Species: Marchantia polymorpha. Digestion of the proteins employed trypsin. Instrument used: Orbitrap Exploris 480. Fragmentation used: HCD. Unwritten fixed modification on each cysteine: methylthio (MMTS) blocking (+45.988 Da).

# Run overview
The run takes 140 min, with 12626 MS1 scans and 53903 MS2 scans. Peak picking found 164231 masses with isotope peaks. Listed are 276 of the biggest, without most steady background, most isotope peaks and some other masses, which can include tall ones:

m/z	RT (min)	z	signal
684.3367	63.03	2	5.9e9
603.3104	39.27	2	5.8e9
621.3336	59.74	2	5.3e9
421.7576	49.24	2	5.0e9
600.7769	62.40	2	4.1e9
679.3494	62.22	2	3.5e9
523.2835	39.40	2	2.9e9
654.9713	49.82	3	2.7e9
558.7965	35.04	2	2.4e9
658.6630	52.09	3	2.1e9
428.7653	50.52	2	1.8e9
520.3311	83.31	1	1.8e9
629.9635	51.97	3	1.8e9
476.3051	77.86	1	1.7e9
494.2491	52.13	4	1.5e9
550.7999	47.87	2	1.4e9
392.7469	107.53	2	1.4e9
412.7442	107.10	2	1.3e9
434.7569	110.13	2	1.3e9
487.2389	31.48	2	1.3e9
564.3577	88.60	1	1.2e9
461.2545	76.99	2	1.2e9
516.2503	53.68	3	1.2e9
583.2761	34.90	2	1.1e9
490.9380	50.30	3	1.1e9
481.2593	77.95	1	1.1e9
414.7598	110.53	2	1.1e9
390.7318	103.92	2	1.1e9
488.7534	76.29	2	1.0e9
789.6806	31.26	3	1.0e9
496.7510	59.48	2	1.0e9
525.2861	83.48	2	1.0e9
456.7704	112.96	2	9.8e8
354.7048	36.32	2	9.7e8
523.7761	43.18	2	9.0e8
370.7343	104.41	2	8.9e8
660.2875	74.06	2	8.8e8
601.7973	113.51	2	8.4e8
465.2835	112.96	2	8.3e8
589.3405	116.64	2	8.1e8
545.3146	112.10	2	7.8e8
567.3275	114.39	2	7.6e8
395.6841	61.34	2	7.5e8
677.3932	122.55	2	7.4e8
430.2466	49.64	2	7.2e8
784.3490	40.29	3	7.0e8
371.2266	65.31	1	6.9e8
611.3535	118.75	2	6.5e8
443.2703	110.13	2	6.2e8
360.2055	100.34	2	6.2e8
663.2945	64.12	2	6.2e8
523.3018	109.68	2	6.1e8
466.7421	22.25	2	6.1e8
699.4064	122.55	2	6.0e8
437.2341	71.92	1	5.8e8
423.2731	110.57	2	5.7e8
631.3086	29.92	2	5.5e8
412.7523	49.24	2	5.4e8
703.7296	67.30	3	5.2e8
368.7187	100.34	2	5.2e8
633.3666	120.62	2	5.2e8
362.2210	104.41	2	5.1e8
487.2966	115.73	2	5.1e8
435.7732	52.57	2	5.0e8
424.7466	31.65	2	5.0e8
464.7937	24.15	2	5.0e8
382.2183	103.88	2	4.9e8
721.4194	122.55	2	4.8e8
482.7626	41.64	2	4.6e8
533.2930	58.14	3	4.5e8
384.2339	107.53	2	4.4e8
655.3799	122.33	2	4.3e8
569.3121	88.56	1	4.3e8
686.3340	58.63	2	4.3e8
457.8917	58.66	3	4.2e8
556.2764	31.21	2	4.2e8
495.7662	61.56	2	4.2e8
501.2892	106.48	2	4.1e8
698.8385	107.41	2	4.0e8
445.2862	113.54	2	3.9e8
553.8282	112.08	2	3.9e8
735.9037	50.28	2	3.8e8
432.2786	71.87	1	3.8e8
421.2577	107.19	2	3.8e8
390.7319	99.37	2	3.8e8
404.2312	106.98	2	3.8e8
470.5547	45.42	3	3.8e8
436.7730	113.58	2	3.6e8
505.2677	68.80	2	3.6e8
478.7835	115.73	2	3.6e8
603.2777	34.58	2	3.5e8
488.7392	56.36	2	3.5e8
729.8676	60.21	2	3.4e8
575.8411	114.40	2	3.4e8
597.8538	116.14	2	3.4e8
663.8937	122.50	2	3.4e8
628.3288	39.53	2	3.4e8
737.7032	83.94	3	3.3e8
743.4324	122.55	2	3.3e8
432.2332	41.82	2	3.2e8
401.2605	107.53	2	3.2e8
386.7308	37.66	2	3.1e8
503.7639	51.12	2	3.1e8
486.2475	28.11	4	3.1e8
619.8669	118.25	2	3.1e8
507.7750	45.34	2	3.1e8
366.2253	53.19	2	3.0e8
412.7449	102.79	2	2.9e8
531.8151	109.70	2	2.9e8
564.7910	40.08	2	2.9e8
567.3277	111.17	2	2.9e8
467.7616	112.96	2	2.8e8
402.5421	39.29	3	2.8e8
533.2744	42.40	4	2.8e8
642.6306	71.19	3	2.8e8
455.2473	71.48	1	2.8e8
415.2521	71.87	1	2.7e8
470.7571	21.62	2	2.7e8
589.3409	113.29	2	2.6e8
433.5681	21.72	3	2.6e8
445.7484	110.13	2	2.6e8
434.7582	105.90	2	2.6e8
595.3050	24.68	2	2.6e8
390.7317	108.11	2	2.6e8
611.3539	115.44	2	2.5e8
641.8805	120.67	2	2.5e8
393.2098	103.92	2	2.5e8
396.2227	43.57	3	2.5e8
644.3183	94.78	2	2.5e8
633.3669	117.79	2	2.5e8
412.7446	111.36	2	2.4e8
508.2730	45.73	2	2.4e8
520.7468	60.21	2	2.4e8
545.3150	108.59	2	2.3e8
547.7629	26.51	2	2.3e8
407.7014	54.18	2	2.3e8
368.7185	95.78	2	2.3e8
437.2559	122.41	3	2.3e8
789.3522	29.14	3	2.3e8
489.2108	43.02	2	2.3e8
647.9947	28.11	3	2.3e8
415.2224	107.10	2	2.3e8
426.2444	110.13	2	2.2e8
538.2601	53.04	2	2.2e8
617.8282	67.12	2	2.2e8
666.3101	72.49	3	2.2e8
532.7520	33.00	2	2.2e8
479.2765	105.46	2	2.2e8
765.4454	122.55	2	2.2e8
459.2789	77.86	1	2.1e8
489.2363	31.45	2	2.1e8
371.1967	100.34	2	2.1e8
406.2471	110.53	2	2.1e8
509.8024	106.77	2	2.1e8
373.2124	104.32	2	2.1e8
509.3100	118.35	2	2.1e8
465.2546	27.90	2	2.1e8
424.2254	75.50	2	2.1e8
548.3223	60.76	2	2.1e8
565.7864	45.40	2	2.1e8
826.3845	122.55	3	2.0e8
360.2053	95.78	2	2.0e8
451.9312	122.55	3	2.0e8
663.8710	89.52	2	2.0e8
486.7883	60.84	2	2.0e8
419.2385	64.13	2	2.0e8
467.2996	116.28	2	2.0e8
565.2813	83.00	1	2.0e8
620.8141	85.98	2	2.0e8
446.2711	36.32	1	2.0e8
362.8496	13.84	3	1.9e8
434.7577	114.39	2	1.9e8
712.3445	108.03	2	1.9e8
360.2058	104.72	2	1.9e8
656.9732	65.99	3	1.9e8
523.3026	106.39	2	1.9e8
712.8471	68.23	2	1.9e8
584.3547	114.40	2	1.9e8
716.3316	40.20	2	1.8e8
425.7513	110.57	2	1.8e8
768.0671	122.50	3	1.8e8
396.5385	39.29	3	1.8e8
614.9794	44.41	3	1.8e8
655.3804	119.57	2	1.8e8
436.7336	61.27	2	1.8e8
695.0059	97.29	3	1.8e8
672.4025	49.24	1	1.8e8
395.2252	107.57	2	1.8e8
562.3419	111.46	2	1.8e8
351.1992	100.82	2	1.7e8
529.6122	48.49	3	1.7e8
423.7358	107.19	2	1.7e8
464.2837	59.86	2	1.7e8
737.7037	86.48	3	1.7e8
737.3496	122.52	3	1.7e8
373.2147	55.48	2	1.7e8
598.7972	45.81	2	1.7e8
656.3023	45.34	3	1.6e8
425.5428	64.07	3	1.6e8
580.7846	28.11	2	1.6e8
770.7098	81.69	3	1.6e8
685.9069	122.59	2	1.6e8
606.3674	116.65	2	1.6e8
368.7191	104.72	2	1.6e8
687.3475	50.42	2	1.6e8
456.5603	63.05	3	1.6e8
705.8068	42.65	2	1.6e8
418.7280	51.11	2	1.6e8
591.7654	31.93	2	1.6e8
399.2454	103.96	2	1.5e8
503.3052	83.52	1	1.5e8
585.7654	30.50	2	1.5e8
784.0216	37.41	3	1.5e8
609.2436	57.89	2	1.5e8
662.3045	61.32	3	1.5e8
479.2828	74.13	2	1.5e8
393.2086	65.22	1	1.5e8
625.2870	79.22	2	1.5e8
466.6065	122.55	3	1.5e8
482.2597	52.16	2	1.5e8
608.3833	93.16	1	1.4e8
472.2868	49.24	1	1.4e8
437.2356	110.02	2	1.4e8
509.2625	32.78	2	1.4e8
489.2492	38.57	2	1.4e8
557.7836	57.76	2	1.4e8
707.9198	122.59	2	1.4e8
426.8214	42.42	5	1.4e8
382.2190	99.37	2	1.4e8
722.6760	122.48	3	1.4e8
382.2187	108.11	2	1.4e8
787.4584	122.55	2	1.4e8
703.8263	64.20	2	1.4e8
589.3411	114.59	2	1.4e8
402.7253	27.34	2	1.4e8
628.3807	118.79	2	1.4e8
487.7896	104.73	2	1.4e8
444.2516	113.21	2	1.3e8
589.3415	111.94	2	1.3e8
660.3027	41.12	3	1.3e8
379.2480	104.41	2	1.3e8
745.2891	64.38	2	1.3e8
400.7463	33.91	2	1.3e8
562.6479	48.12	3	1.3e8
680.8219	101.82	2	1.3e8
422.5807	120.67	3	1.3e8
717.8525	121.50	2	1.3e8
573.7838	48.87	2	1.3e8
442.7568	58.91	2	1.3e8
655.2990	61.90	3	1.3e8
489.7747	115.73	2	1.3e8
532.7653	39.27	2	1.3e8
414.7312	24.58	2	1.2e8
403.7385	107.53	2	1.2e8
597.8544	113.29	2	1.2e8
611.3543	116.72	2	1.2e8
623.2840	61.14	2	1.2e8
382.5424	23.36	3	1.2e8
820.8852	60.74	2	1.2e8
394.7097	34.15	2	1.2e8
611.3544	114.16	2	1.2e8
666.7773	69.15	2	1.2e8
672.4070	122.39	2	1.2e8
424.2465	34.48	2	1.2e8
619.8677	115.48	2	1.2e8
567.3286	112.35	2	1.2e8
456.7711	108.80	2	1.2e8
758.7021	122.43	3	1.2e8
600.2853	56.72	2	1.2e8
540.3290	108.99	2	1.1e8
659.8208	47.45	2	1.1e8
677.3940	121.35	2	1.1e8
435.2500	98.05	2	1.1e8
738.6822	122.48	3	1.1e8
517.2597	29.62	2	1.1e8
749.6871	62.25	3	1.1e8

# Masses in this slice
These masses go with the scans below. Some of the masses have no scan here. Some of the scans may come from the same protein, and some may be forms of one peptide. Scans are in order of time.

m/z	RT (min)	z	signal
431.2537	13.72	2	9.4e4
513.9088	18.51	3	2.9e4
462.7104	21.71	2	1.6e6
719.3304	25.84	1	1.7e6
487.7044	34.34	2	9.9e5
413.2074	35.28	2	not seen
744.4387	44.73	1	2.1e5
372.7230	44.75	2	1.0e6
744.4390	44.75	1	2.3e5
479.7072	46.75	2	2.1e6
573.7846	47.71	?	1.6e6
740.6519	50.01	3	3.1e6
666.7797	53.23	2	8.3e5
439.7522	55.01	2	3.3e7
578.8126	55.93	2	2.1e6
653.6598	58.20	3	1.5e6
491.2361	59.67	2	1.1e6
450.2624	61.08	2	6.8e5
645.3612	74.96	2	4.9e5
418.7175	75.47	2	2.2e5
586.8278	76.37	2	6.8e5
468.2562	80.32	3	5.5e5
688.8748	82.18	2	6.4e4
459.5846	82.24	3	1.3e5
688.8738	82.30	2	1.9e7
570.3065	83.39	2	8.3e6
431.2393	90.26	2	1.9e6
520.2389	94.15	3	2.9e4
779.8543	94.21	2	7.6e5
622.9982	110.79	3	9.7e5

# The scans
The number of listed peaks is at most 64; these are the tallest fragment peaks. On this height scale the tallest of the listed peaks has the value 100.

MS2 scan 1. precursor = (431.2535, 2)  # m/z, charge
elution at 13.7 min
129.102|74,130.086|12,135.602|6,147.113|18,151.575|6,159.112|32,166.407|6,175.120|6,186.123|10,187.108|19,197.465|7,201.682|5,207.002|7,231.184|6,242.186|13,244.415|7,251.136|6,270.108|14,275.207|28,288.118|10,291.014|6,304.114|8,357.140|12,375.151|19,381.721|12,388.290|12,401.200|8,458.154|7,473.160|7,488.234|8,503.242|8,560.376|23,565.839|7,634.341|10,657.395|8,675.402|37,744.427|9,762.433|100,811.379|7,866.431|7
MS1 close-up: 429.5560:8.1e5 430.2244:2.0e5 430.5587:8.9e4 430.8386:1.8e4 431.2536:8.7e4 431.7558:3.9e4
Interpreted peaks: y_7 (762.433), y_1-H2O (129.102), y_6 (675.402), a_2 (159.112), y_2 (275.207), y_5 (560.376), b_2 (187.108), SDTA internal (375.151), y_1 (147.113), DTA-H2O internal (270.108), LK internal (242.186), y_7 2+ (381.721), y_3 (388.290), y_1-NH3 (130.086), DTA internal (288.118), y_7-H2O (744.427), DTAL internal (401.200), y_6-H2O (657.395), SDT internal (304.114)
Peptide call: VSDTALKK
Chance of being right: 0.99

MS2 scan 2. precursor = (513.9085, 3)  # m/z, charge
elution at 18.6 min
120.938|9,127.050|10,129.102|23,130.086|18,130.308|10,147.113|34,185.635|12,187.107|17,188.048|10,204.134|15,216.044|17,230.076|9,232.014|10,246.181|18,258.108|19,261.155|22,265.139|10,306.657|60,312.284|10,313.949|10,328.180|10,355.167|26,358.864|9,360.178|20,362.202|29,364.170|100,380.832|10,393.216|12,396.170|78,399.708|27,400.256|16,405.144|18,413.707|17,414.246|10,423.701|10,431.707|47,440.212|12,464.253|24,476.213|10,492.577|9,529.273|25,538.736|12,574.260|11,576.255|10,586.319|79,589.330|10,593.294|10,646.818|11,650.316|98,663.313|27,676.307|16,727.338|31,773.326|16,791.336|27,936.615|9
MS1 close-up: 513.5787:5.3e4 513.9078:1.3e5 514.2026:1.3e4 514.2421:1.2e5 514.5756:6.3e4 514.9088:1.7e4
Interpreted peaks: y_6 (650.316), y_6-CH4SO (586.319), b_6 2+ (396.170), y_1 (147.113), b_6-CH4SO (727.338), b_6 (791.336), b_4 (529.273), y_4 (464.253), y_1-H2O (129.102), GEA internal (258.108), GEAM(ox) internal (405.144), y_1-NH3 (130.086), y_2 (246.181), b_5 (676.307), y_4-CH4SO (400.256), b_6-H2O (773.326), y_3 (393.216), b_9 2+ (538.736), b_10 2+ (574.260), b_3 (414.246), b_4 2+ (265.139), y_5 (593.294), y_8-H2O 2+ (423.701), precursor-CH4SO 3+ (492.577)
Peptide call: RKEDM(ox)DVGEAM(ox)VK
Chance of being right: 0.99
Likely interfering peptide: GGDQQHAQQNLTGGK/3 at m/z 513.58, with y_2 (204.134), b_3 (230.076), y_3 (261.155), y_4 (362.202), y_6 (589.330)

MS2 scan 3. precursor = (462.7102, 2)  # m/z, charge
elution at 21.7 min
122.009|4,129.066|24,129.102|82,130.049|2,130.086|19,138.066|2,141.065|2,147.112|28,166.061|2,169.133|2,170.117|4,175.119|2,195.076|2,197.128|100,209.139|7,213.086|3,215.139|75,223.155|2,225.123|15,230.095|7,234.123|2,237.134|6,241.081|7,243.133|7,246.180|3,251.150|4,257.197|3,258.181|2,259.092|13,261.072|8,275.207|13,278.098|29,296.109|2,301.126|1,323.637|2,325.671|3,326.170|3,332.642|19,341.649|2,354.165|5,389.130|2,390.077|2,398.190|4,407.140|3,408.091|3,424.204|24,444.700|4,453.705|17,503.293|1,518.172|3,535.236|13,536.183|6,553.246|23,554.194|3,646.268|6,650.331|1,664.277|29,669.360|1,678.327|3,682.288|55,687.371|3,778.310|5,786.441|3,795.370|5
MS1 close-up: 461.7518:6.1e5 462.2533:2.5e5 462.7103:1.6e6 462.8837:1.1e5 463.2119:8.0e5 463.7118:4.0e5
Interpreted peaks: y_1-H2O (129.102), a_2 (215.139), y_5 (682.288), y_5-H2O (664.277), CK internal (278.098), y_1 (147.112), y_3 (424.204), y_4 (553.246), y_1-NH3 (130.086), y_5-H2O 2+ (332.642), precursor-H2O 2+ (453.705), b_2-H2O (225.123), EE internal (259.092), y_2 (275.207), y_4-H2O (535.236), b_2 (243.133), EE-H2O internal (241.081), EECK internal (536.183), b_3-H2O (354.165), b_6 (778.310), y_6 (795.370), y_6 2+ (398.190), ECK internal (407.140), y_2-H2O (257.197), EEC internal (408.091), y_2-NH3 (258.181), y_5 2+ (341.649), EEC-H2O internal (390.077), ECK-H2O internal (389.130)
Peptide call: EIEECKK
Chance of being right: 0.99

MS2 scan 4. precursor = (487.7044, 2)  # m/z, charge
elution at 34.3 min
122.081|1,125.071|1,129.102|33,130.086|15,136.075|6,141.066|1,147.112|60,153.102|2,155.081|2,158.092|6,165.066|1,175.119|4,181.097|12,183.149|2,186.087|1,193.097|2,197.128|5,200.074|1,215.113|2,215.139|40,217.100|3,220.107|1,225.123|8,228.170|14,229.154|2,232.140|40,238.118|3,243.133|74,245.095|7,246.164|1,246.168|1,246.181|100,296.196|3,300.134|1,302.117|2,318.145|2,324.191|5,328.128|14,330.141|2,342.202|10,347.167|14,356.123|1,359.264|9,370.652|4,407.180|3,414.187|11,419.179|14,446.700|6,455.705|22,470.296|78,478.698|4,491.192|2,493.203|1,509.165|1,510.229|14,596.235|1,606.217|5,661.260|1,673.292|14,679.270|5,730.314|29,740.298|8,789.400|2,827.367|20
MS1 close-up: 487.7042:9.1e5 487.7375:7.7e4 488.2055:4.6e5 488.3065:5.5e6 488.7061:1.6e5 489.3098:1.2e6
Interpreted peaks: y_2 (232.140), y_6 (730.314), precursor-CH4SO 2+ (455.705), y_7 (827.367), y_4 (510.229), y_3 (347.167), y_5 (673.292), b_2-CH4SO (181.097), y_7 2+ (414.187), b_2 (245.095), y_1-NH3 (158.092), imm Y (136.075), b_6-CH4SO (679.270), y_1 (175.119), precursor-H2O 2+ (478.698), a_2 (217.100), b_3-CH4SO (238.118), b_3 (302.117), y_2-NH3 (215.113), PGY internal (318.145), y_3-NH3 (330.141), y_4-NH3 (493.203), PGYYD internal (596.235)
Peptide call: M(ox)PGYYDGR
Chance of being right: 0.99

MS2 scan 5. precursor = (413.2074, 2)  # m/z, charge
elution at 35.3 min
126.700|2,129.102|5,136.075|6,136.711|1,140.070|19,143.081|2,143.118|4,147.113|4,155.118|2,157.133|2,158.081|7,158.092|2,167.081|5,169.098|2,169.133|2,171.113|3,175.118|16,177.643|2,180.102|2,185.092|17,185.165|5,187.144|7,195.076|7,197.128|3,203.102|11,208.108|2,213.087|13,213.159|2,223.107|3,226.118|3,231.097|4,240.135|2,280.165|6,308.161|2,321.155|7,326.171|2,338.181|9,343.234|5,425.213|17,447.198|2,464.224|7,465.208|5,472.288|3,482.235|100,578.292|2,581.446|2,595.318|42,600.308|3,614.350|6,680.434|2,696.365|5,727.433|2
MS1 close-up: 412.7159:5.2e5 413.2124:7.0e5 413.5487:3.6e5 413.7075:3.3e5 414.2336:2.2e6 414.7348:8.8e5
Interpreted peaks: y_4 (482.235), y_5 (595.318), y_3 (425.213), y_1 (175.118), b_2-H2O (213.087), a_2 (203.102), y_2 (338.181), y_4-H2O (464.224), y_2-NH3 (321.155), imm Y (136.075), y_4-NH3 (465.208), y_6 (696.365), b_2 (231.097), LG-CO internal (143.118), LG internal (171.113), y_1-NH3 (158.092), y_5-NH3 (578.292), b_3-H2O (326.171)
Peptide call: ETLGSYR
Chance of being right: 0.99

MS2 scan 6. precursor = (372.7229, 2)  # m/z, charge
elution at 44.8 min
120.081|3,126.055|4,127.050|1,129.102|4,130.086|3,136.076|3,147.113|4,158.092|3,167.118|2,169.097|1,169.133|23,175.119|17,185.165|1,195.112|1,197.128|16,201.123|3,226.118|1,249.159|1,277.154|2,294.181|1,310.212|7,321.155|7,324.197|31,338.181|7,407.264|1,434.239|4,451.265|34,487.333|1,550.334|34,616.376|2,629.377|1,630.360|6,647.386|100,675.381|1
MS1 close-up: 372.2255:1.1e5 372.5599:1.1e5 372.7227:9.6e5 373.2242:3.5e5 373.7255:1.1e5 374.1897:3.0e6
Interpreted peaks: y_6 (647.386), b_5 (451.265), y_5 (550.334), y_6 2+ (324.197), y_6-NH3 (630.360), y_1-H2O (129.102), b_5-NH3 (434.239), y_1 (147.113), imm F (120.081), y_1-NH3 (130.086), a_2 (167.118), y_2-NH3 (277.154), b_2 (195.112), y_2 (294.181)
Peptide call: PPKAGFK
Chance of being right: 0.90

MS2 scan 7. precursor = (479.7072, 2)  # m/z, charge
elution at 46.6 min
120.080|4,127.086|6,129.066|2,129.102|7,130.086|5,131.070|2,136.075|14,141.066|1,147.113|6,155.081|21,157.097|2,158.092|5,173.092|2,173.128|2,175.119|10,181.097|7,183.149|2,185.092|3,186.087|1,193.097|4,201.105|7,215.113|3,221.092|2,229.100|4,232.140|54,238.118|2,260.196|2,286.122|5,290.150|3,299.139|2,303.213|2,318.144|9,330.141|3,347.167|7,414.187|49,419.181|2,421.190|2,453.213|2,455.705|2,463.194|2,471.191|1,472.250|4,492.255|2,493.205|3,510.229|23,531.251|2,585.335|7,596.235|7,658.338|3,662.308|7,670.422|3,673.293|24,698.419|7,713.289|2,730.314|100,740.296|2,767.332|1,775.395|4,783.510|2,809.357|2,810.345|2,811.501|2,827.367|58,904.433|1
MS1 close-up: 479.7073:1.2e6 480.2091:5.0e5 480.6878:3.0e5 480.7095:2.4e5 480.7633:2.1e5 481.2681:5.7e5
Relative to scan 4, the neutral mass is about 15.99 Da lighter. The peaks in common include that scan's y_1, y_2, y_3, y_4, y_5, y_6, y_7 and y_7 2+. Shifted by that mass: scan 4's b_2 to 229.100, b_3 to 286.122.
Interpreted peaks: y_6 (730.314), y_7 (827.367), y_2 (232.140), y_7 2+ (414.187), y_5 (673.293), y_4 (510.229), PG internal (155.081), imm Y (136.075), y_1 (175.119), PGY internal (318.144), y_3 (347.167), a_2 (201.105), PGYYD internal (596.235), PG-CO internal (127.086), y_1-NH3 (158.092), b_3 (286.122), GY-CO internal (193.097), b_2 (229.100), y_3-NH3 (330.141), y_2-NH3 (215.113), y_4-NH3 (493.205), y_7-NH3 (810.345), y_6-NH3 (713.289), GY internal (221.092), y_7-H2O (809.357), precursor-NH3 2+ (471.191)
Peptide call: MPGYYDGR
Chance of being right: 0.99

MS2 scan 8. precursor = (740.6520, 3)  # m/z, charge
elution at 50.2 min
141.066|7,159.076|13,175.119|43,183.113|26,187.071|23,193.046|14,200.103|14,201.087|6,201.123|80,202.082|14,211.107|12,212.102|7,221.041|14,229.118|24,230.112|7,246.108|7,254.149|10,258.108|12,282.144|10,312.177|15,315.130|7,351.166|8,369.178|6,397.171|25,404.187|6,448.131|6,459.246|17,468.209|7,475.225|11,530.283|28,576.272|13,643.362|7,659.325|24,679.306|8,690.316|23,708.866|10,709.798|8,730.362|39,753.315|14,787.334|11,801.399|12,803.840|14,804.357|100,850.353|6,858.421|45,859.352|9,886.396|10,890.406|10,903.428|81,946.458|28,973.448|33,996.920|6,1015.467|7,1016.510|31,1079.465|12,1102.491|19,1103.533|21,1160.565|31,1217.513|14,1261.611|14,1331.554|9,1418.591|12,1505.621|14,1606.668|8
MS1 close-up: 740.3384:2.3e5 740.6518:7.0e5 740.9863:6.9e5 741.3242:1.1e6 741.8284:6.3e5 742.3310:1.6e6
Interpreted peaks: a_2 (201.123), y_8 (858.421), y_1 (175.119), y_6 (730.362), y_9 (973.448), y_4 (530.283), b_4-H2O (397.171), y_5 (659.325), b_2 (229.118), AD internal (187.071), y_10 (1102.491), y_3 (459.246), y_2 (312.177), y_14 2+ (753.315), y_14 (1505.621), y_11 (1217.513), SN internal (202.082), AQ internal (200.103), y_15 2+ (803.840), AD-CO internal (159.076), y_7 (801.399), ADA internal (258.108), b_2-H2O (211.107), y_13 (1418.591), b_3-H2O (282.144), y_12 (1331.554), y_16-NH3 2+ (859.352), y_13 2+ (709.798), y_15 (1606.668), QT-H2O internal (212.102), b_5-H2O (468.209), QT internal (230.112), DAQ internal (315.130), AE internal (201.087)
Peptide call: EVADAQTSSNDEDGAAEAFHR
Chance of being right: 0.99

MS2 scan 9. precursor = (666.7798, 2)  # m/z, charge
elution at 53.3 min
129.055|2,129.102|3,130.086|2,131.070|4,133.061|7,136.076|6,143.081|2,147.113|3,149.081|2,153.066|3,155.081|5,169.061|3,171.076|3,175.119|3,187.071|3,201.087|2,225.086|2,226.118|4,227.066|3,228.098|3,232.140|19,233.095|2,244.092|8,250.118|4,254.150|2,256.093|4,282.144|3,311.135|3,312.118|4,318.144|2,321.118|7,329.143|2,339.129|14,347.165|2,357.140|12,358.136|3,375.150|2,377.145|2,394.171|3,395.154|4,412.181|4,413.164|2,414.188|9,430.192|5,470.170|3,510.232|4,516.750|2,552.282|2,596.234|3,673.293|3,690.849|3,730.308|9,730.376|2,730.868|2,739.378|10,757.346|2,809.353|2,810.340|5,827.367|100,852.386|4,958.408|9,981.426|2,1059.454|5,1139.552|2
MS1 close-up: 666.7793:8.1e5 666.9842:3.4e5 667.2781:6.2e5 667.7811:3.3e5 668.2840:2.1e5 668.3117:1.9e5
Compared with scan 7, the neutral mass is about 374.15 Da heavier. Recurring here: scan 7's y_1, y_2, y_3, y_4, y_5, y_6, y_7 and y_7 2+.
Interpreted peaks: y_7 (827.367), y_2 (232.140), b_4-H2O (357.140), y_8 (958.408), y_6 (730.308), y_7 2+ (414.188), imm Y (136.076), y_9 (1059.454), PG internal (155.081), y_7-NH3 (810.340), y_4 (510.232), b_3-H2O (256.093), y_1 (175.119), b_2-H2O (169.061), b_2 (187.071), PGYYD internal (596.234), y_5 (673.293), y_3 (347.165), TM internal (233.095), PGY internal (318.144), b_4 (375.150), y_7-H2O (809.353)
Peptide call: EGSTMPGYYDGR
Chance of being right: 0.99

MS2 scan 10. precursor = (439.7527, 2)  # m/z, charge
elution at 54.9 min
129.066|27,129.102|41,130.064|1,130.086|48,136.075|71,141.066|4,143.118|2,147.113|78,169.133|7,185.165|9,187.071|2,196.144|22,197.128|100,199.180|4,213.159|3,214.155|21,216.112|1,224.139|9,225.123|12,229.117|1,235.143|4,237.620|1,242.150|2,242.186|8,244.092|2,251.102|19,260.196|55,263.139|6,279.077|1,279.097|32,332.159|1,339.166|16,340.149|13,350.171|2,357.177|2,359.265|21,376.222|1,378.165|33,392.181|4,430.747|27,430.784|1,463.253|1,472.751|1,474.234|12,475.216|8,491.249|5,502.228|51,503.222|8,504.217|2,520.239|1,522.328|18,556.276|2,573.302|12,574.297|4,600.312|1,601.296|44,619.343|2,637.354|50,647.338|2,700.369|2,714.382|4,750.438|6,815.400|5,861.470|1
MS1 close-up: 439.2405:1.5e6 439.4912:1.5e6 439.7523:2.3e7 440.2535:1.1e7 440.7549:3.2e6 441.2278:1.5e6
Interpreted peaks: y_1 (147.113), imm Y (136.075), y_2 (260.196), b_4-H2O (502.228), y_5 (637.354), y_1-NH3 (130.086), b_5-H2O (601.296), y_1-H2O (129.102), DYV internal (378.165), DY internal (279.097), precursor-H2O 2+ (430.747), y_3 (359.265), a_2 (214.155), DY-CO internal (251.102), y_4 (522.328), b_3-H2O (339.166), b_3-NH3 (340.149), b_2-NH3 (225.123), b_2-H2O (224.139), VI-CO internal (185.165), y_2-H2O (242.186), YV internal (263.139), y_6 (750.438), IDYV internal (491.249), IDY internal (392.181), b_6-H2O (714.382), YV-CO internal (235.143), VI internal (213.159), y_5-H2O (619.343), b_3 (357.177), b_2 (242.150), b_4 (520.239), YVI internal (376.222), ID internal (229.117)
Peptide call: QIDYVIK
Chance of being right: 0.99

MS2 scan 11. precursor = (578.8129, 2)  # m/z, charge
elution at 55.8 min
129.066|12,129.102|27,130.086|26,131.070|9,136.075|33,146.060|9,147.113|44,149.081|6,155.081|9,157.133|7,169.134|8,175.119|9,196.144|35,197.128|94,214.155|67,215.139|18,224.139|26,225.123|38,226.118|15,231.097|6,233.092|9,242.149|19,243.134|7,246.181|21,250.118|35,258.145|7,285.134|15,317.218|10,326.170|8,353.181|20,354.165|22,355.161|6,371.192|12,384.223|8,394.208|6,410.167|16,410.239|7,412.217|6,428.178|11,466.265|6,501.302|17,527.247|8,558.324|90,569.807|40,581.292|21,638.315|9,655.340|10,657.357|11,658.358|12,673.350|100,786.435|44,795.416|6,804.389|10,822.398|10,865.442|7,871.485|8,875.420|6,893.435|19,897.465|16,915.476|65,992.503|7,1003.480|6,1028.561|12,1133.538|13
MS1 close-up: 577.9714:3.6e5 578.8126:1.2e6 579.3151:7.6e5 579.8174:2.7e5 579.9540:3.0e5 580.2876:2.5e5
Interpreted peaks: y_7 (673.350), y_6 (558.324), a_2 (214.155), y_9 (915.476), y_8 (786.435), y_1 (147.113), precursor-H2O 2+ (569.807), b_2-NH3 (225.123), y_1-H2O (129.102), y_1-NH3 (130.086), b_2-H2O (224.139), b_3-NH3 (354.165), b_5-H2O (581.292), y_2 (246.181), b_3-H2O (353.181), b_2 (242.149), b_9-H2O (893.435), LE-CO internal (215.139), y_5 (501.302), y_9-H2O (897.465), y_10 (1028.561), b_3 (371.192), y_7-H2O (655.340), b_8-H2O (822.398), y_3 (317.218), GP internal (155.081), b_6-H2O (638.315), SAV internal (258.145), b_10-H2O (992.503), LE internal (243.134), b_4-H2O (466.265)
Peptide call: QLEIDGPSAVK
Chance of being right: 0.99

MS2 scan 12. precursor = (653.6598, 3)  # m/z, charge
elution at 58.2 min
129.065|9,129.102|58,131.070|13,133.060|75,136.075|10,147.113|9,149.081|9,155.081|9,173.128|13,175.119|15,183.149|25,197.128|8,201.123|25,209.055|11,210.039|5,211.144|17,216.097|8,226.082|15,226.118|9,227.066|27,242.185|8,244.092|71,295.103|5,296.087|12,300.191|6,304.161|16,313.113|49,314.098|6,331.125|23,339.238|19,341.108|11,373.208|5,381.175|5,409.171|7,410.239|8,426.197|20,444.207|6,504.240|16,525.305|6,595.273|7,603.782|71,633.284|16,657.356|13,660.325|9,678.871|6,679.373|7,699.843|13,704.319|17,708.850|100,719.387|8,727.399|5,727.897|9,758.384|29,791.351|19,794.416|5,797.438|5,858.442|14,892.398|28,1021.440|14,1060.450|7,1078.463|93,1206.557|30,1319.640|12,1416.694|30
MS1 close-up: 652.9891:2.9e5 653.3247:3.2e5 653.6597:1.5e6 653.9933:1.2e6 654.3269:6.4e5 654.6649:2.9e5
Interpreted peaks: y_13 2+ (708.850), y_10 (1078.463), y_11 2+ (603.782), b_2 (244.092), b_3-H2O (313.113), y_13 (1416.694), y_11 (1206.557), y_14 2+ (758.384), y_8 (892.398), b_2-NH3 (227.066), SL internal (201.123), PL-CO internal (183.149), b_3 (331.125), b_4-H2O (426.197), y_7 (791.351), PLK internal (339.238), PL internal (211.144), y_6 (704.319), y_5 (633.284), y_4 (504.240), y_2 (304.161), y_1 (175.119), b_2-H2O (226.082), y_9 (1021.440), y_16 2+ (858.442), y_13-H2O 2+ (699.843), SL-CO internal (173.128), y_12 (1319.640), y_12 2+ (660.325), a_2 (216.097), LK internal (242.185), VP internal (197.128), y_11-NH3 2+ (595.273), y_10-H2O (1060.450), PLKGE internal (525.305), b_4 (444.207), b_3-NH3 (314.098), SLV internal (300.191)
Peptide call: DQSLVPLKGETSAEAEER
Chance of being right: 0.99

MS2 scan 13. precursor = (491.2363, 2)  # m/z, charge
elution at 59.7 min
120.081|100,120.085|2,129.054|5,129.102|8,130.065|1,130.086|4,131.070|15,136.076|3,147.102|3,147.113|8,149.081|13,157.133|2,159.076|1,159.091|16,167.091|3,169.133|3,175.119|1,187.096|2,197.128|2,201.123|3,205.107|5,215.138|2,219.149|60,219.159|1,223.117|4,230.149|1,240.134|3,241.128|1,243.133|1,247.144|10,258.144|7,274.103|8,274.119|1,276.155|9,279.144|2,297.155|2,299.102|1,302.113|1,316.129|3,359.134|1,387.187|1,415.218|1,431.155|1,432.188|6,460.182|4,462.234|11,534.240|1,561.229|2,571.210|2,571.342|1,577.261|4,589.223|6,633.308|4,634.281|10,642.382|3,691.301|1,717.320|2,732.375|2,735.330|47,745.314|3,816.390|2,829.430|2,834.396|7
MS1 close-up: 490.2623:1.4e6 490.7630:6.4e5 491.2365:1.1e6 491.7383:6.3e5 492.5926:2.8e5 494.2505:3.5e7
Interpreted peaks: imm F (120.081), a_2 (219.149), y_6 (735.330), imm W (159.091), y_3 (462.234), y_5 (634.281), b_2 (247.144), y_2 (276.155), y_1-H2O (129.102), TGD internal (274.103), y_1 (147.113), y_2-H2O (258.144), y_7 (834.396), y_1-NH3 (130.086), TGDW internal (460.182), y_4 (577.261), WE internal (316.129), VT internal (201.123), y_7-H2O (816.390), y_6-H2O (717.320), GDW internal (359.134), TG internal (159.076), DW-CO internal (274.119), DW internal (302.113), DWE internal (431.155)
Peptide call: FVTGDWEK
Chance of being right: 0.99

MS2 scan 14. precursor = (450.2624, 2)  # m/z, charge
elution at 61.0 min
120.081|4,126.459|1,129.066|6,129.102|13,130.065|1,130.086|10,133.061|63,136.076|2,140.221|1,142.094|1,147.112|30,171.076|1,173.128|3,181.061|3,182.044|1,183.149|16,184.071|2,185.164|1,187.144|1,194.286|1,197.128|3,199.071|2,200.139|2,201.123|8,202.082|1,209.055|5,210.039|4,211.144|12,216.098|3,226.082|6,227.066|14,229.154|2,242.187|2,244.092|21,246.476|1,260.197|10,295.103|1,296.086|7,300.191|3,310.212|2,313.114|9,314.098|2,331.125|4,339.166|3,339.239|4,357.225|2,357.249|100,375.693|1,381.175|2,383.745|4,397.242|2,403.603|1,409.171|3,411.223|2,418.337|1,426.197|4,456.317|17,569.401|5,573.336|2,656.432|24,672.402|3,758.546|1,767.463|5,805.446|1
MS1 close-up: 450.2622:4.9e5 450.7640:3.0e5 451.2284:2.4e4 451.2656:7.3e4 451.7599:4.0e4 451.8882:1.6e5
Against scan 12, the neutral mass is about 1059.45 Da lighter. Shared peaks include scan 12's b_2 and b_3. Moved by the same mass: that scan's y_11 to 147.112 (y_1 here), y_12 to 260.197 (y_2 here), y_13 to 357.249 (y_3 here).
Interpreted peaks: y_3 (357.249), y_1 (147.112), y_6 (656.432), b_2 (244.092), y_4 (456.317), PL-CO internal (183.149), b_2-NH3 (227.066), y_1-H2O (129.102), PL internal (211.144), y_1-NH3 (130.086), y_2 (260.197), b_3-H2O (313.114), SL internal (201.123), b_2-H2O (226.082), y_5 (569.401), y_7-NH3 (767.463), y_3-H2O (339.239), b_3 (331.125), y_7-H2O 2+ (383.745), b_4-H2O (426.197), a_2 (216.098), VP internal (197.128), SL-CO internal (173.128), SLV internal (300.191), b_3-NH3 (314.098), y_2-H2O (242.187), LVP internal (310.212), SLVP internal (397.242)
Peptide call: DQSLVPLK
Chance of being right: 0.99

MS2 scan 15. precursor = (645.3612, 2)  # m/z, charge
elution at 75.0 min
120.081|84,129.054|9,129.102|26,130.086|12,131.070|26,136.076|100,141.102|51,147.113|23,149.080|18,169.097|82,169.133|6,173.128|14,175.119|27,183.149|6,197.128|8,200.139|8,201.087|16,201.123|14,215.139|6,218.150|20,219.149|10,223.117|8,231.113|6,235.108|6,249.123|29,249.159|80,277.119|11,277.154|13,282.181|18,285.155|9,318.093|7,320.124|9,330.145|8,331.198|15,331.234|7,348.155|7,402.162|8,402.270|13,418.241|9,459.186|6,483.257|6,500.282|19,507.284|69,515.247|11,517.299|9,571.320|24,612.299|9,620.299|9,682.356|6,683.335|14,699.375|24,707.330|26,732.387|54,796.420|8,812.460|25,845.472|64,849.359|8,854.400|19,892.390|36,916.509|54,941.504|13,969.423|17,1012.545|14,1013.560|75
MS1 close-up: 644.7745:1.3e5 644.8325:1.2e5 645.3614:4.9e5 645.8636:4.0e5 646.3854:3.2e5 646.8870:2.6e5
Interpreted peaks: imm Y (136.076), PA internal (169.097), a_2 (249.159), y_10 (1013.560), y_10 2+ (507.284), y_8 (845.472), y_7 (732.387), y_9 (916.509), PA-CO internal (141.102), y_1-H2O (129.102), y_1 (147.113), y_2 (218.150), LPA internal (282.181), y_2-NH3 (201.123), y_4 (402.270), b_2 (277.154), y_1-NH3 (130.086), y_5 (517.299), PALSQD internal (612.299), y_2-H2O (200.139), SQDA internal (402.162), y_3 (331.234)
Peptide call: YLPALSQDALAK
Chance of being right: 0.90

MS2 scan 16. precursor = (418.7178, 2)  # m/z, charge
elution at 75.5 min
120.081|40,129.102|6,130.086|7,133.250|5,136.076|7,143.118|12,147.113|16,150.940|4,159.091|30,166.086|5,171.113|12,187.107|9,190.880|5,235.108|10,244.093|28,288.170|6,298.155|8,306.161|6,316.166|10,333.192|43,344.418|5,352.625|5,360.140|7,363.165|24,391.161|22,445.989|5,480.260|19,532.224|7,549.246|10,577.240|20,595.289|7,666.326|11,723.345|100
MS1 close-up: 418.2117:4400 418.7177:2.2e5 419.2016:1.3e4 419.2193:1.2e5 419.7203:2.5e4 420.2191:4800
Interpreted peaks: y_6 (723.345), y_2 (333.192), imm F (120.081), imm W (159.091), GAD internal (244.093), GADF internal (391.161), y_3 (480.260), y_1 (147.113), a_2 (143.118), b_2 (171.113), y_5 (666.326), y_2-NH3 (316.166), y_1-NH3 (130.086), y_4 (595.289), y_1-H2O (129.102)
Peptide call: IGADFWK
Chance of being right: 0.99

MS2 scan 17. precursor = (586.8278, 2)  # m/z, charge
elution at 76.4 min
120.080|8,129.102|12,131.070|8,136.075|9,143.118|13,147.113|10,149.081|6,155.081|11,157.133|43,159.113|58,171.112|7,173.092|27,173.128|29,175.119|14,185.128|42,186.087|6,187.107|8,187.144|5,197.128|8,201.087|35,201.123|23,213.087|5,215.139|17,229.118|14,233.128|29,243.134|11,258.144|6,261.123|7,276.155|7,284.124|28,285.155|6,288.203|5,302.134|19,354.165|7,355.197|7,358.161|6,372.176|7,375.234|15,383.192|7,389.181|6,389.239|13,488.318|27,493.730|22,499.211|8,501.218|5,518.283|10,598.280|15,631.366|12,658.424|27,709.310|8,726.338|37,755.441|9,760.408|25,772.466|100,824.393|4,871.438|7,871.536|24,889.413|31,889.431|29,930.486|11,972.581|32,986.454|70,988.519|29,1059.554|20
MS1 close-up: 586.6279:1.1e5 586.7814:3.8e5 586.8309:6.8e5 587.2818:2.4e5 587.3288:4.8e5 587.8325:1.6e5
Interpreted peaks: a_2 (157.133), b_2 (185.128), y_8 (988.519), y_6 (760.408), y_9 (1059.554), y_3 (389.239), y_5 (631.366), y_1-H2O (129.102), y_1 (147.113), y_4 (518.283), y_2 (276.155), y_7-H2O (871.438), y_2-H2O (258.144)
Peptide call: LAVEELELEK
Chance of being right: 0.90
Likely interfering peptide: AETVNAVLSLR/2 at m/z 586.83, with y_1 (175.119), b_2 (201.087), y_2 (288.203), b_3 (302.134), y_3 (375.234), y_4 (488.318), y_6 (658.424), y_7 (772.466), y_8 (871.536), y_9 (972.581)

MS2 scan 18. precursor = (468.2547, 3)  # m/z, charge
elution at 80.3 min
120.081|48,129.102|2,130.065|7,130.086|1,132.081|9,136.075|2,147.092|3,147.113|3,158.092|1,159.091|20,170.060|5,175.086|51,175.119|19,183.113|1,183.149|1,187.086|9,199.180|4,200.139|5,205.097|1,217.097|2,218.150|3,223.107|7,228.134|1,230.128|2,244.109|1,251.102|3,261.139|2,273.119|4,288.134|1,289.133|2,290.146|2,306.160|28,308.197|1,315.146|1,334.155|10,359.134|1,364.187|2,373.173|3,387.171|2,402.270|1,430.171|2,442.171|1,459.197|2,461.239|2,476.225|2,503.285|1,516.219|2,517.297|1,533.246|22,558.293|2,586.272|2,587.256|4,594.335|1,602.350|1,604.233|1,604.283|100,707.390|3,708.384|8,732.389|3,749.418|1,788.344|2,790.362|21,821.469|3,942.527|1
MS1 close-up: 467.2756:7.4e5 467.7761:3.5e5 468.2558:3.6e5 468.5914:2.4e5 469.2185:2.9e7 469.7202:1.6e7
Interpreted peaks: a_2 (223.107), y_2-H2O (200.139), y_2 (218.150), y_7 (732.389), b_2 (251.102), y_1 (147.113), y_1-H2O (129.102), imm Y (136.075), b_4 (461.239), b_5 (558.293), b_3 (364.187), y_1-NH3 (130.086), y_9 (942.527), y_5 (517.297), y_4 (402.270)
Peptide call: SYLPPLSQDALAK
Chance of being right: 0.90

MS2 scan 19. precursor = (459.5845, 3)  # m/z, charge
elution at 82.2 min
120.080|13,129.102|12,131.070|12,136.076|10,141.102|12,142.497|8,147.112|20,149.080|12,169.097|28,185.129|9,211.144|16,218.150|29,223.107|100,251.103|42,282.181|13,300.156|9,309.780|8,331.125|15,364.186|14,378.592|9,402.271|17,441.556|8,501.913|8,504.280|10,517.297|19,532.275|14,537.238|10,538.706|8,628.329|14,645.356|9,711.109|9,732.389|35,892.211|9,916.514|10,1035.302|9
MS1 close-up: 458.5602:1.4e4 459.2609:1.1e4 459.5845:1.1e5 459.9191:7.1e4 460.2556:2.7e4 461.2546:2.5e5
Against scan 15, this peptide measures about 87.02 Da heavier. Shared peaks include scan 15's y_1, y_2, y_4, y_5 and y_9. Moved by the same mass: scan 15's b_2 to 364.186 (b_3 here).
Interpreted peaks: a_2 (223.107), b_2 (251.103), b_7 (732.389), y_2 (218.150), PA internal (169.097), y_1 (147.112), y_5 (517.297), y_4 (402.271), LP internal (211.144), SQD internal (331.125), b_3 (364.186), b_5 (532.275), y_6-NH3 (628.329), LPA internal (282.181), PA-CO internal (141.102), y_1-H2O (129.102), a_5 (504.280), y_9 (916.514), imm Y (136.076), b_6 (645.356), AL internal (185.129), DAL internal (300.156)
Peptide call: SYLPALSQDALAK
Chance of being right: 0.99

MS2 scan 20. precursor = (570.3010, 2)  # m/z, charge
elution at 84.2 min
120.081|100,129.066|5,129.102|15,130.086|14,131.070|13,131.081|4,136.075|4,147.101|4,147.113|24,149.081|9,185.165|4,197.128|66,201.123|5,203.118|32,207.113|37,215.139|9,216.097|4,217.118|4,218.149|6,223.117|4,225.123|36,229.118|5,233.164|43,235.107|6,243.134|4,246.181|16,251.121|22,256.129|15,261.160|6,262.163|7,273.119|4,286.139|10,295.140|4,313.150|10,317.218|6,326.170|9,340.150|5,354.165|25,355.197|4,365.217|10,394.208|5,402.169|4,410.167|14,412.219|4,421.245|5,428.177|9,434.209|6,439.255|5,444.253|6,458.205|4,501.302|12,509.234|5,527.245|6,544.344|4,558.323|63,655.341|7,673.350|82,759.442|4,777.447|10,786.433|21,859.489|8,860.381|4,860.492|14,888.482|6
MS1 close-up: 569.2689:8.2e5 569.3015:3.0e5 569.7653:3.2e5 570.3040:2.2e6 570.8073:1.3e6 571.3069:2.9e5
Compared with scan 11, this peptide measures about 17.02 Da lighter. Recurring here: that scan's y_1, y_2, y_3, y_5, y_6, y_7 and y_8. Shifted by that mass: scan 11's b_2 to 225.123, b_3 to 354.165.
Interpreted peaks: y_7 (673.350), a_2 (197.128), y_6 (558.323), b_2-H2O (207.113), b_2 (225.123), b_3 (354.165), y_1 (147.113), y_8 (786.433), y_2 (246.181), y_1-H2O (129.102), PSA internal (256.129), y_1-NH3 (130.086), y_5 (501.302), IDG internal (286.139), GPSA internal (313.150), LE-CO internal (215.139), a_3 (326.170), y_7-H2O (655.341), y_3 (317.218), ID internal (229.118), ID-CO internal (201.123), LE internal (243.134), PSAV internal (355.197)
Peptide call: (pyro)-QLEIDGPSAVK
Chance of being right: 0.99

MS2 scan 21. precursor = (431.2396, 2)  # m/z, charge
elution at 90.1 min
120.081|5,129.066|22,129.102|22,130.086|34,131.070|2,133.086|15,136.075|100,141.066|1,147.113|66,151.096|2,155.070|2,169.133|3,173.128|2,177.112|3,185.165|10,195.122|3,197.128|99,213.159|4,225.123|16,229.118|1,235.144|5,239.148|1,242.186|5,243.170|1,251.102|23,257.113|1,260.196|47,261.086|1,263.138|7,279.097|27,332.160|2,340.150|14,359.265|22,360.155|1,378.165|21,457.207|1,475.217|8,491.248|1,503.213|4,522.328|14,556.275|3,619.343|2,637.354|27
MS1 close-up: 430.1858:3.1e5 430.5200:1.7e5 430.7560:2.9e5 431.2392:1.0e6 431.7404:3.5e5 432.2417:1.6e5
Relative to scan 10, the neutral mass is about 17.03 Da lighter. Recurring here: scan 10's y_1, y_2, y_3, y_4 and y_5. Moved by the same mass: scan 10's b_2 to 225.123, b_3 to 340.150, b_4 to 503.213.
Interpreted peaks: imm Y (136.075), a_2 (197.128), y_1 (147.113), y_2 (260.196), y_1-NH3 (130.086), y_5 (637.354), DY internal (279.097), DY-CO internal (251.102), y_1-H2O (129.102), y_3 (359.265), DYV internal (378.165), b_2 (225.123), y_4 (522.328), b_3 (340.150), VI-CO internal (185.165), a_4 (475.217), YV internal (263.138), YV-CO internal (235.144), y_2-H2O (242.186), b_4 (503.213), VI internal (213.159), y_5-H2O (619.343), y_2-NH3 (243.170), ID internal (229.118), IDYV internal (491.248)
Peptide call: (pyro)-QIDYVIK
Chance of being right: 0.99

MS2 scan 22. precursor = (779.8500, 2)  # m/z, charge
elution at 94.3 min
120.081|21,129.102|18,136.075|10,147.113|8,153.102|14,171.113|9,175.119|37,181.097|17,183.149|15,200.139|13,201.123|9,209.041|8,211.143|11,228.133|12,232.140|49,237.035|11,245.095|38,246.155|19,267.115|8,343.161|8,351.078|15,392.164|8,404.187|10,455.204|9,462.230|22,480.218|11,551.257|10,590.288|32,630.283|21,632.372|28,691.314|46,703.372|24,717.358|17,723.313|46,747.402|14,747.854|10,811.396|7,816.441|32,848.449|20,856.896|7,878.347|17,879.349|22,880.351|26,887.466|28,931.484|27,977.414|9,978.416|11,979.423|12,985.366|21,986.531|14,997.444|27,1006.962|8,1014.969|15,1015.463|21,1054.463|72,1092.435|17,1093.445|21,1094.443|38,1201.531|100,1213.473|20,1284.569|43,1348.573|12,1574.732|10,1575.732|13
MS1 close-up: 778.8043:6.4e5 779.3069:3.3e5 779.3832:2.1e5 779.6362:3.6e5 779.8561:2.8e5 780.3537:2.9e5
Interpreted peaks: y_11 (1201.531), y_10 (1054.463), y_13-CH4SO 2+ (691.314), y_13 2+ (723.313), y_12-CH4SO (1284.569), y_1 (175.119), y_6 (632.372), y_9 (997.444), imm F (120.081), y_8 (848.449), a_2 (183.149), y_7 (747.402), y_12 (1348.573), y_9-H2O (979.423), b_2 (211.143), precursor-CH4SO 2+ (747.854), PM(ox)F internal (392.164)
Peptide call: LPM(ox)FGCTDSASVLR
Chance of being right: 0.90

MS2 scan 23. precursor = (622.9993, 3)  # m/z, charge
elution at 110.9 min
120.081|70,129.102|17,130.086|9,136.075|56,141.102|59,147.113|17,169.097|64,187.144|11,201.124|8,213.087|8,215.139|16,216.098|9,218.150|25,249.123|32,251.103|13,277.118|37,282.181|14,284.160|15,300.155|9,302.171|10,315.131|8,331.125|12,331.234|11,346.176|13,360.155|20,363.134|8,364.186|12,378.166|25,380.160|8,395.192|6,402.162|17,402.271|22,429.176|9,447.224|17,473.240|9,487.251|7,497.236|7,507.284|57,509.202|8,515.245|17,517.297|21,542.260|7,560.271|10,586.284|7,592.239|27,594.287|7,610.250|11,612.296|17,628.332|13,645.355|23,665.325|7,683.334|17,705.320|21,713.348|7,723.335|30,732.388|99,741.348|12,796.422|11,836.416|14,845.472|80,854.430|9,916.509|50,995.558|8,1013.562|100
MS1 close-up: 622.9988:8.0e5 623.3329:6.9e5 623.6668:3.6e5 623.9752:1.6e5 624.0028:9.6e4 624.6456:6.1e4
Against scan 19, this peptide measures about 490.24 Da heavier. The peaks in common include scan 19's y_1, y_2, y_4, y_5 and y_9. Shifted by that mass: that scan's b_2 to 741.348 (b_6 here), b_3 to 854.430 (b_7 here).
Interpreted peaks: y_10 (1013.562), y_7 (732.388), y_8 (845.472), imm F (120.081), PA internal (169.097), PA-CO internal (141.102), y_10 2+ (507.284), imm Y (136.075), y_9 (916.509), b_2 (277.118), a_2 (249.123), b_6-H2O (723.335), b_3 (378.166), y_2 (218.150), y_6 (645.355), y_4 (402.271), y_5 (517.297), b_3-H2O (360.155), y_1-H2O (129.102), PALSQD internal (612.296), y_1 (147.113), SQDA internal (402.162), TL internal (215.139), TLS-H2O internal (284.160), LPA internal (282.181), b_7-H2O (836.416), y_6-NH3 (628.332), LSY-H2O internal (346.176), SY internal (251.103), SQD internal (331.125), LSY internal (364.186), b_6 (741.348), y_3 (331.234), TL-CO internal (187.144), TLS internal (302.171), b_5-H2O (560.271), SQ internal (216.098), y_1-NH3 (130.086), DAL internal (300.155), b_7 (854.430), b_4-H2O (473.240), y_10-H2O (995.558), y_2-NH3 (201.124), QDA internal (315.131), a_6 (713.348)
Peptide call: FETLSYLPALSQDALAK
Chance of being right: 0.99

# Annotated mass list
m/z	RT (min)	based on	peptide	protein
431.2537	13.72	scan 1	VSDTALKK	tripeptidyl-peptidase II (A0A176VXA7)
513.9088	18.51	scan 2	RKEDM(ox)DVGEAM(ox)VK	Bms1-type G domain-containing protein (A0A176VMA5)
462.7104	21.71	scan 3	EIEECKK	Ribulose bisphosphate carboxylase small subunit domain-containing protein (A0AAF6B6U5)
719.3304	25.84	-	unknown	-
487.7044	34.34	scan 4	M(ox)PGYYDGR	Ribulose bisphosphate carboxylase small subunit domain-containing protein (A0AAF6B6U5)
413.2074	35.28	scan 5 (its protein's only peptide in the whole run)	ETLGSYR	PH domain-containing protein (A0A176WR14) (rests on one peptide)
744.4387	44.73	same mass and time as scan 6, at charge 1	PPKAGFK	Uncharacterized protein (A0A176WC84)
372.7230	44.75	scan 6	PPKAGFK	Uncharacterized protein (A0A176WC84)
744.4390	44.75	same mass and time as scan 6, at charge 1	PPKAGFK	Uncharacterized protein (A0A176WC84)
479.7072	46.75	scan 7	MPGYYDGR	Ribulose bisphosphate carboxylase small subunit domain-containing protein (A0AAF6B6U5)
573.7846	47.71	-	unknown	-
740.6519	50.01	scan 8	EVADAQTSSNDEDGAAEAFHR	Uncharacterized protein (A0A176WC84)
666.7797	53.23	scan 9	EGSTMPGYYDGR	Ribulose bisphosphate carboxylase small subunit domain-containing protein (A0AAF6B6U5)
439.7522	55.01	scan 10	QIDYVIK	Ribulose bisphosphate carboxylase small subunit domain-containing protein (A0AAF6B6U5)
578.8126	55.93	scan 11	QLEIDGPSAVK	Uncharacterized protein (A0A176WC84)
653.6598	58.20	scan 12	DQSLVPLKGETSAEAEER	Bms1-type G domain-containing protein (A0A176VMA5)
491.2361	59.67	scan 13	FVTGDWEK	Bms1-type G domain-containing protein (A0A176VMA5)
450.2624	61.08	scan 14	DQSLVPLK	Bms1-type G domain-containing protein (A0A176VMA5)
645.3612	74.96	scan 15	YLPALSQDALAK	Ribulose bisphosphate carboxylase small subunit domain-containing protein (A0AAF6B6U5)
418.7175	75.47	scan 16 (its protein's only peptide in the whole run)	IGADFWK	H/ACA ribonucleoprotein complex non-core subunit NAF1 (A0A176W7C2) (rests on one peptide)
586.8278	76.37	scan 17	LAVEELELEK	Uncharacterized protein (A0A176WC84)
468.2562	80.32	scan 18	SYLPPLSQDALAK	Ribulose bisphosphate carboxylase small subunit domain-containing protein (A0AAF6B6U5)
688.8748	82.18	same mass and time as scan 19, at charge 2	SYLPALSQDALAK	Ribulose bisphosphate carboxylase small subunit domain-containing protein (A0AAF6B6U5)
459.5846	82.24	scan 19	SYLPALSQDALAK	Ribulose bisphosphate carboxylase small subunit domain-containing protein (A0AAF6B6U5)
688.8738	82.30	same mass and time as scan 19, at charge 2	SYLPALSQDALAK	Ribulose bisphosphate carboxylase small subunit domain-containing protein (A0AAF6B6U5)
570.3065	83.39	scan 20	(pyro)-QLEIDGPSAVK	Uncharacterized protein (A0A176WC84)
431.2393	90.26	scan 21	(pyro)-QIDYVIK	Ribulose bisphosphate carboxylase small subunit domain-containing protein (A0AAF6B6U5)
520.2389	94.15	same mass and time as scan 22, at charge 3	LPM(ox)FGCTDSASVLR	Ribulose bisphosphate carboxylase small subunit domain-containing protein (A0AAF6B6U5)
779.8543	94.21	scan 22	LPM(ox)FGCTDSASVLR	Ribulose bisphosphate carboxylase small subunit domain-containing protein (A0AAF6B6U5)
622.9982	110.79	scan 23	FETLSYLPALSQDALAK	Ribulose bisphosphate carboxylase small subunit domain-containing protein (A0AAF6B6U5)

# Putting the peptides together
- Scans 2, 12, 13 and 14: 4 peptides of Bms1-type G domain-containing protein (AXG93_3265s1030, A0A176VMA5). These scans cover residues 384-396, 770-777 and 820-837 of its 1458 residues.
- Scans 3, 4, 7, 9, 10, 15, 18, 19, 21, 22 and 23: 9 peptides of Ribulose bisphosphate carboxylase small subunit domain-containing protein (Mp_4g06040, A0AAF6B6U5). These scans cover residues 71-94, 116-123, 130-150, 182-194 and 219-230 of its 248 residues.
- Scans 6, 8, 11, 17 and 20: 4 peptides of Uncharacterized protein (AXG93_3884s1220, A0A176WC84). These scans cover residues 131-151, 300-306 and 592-612 of its 616 residues.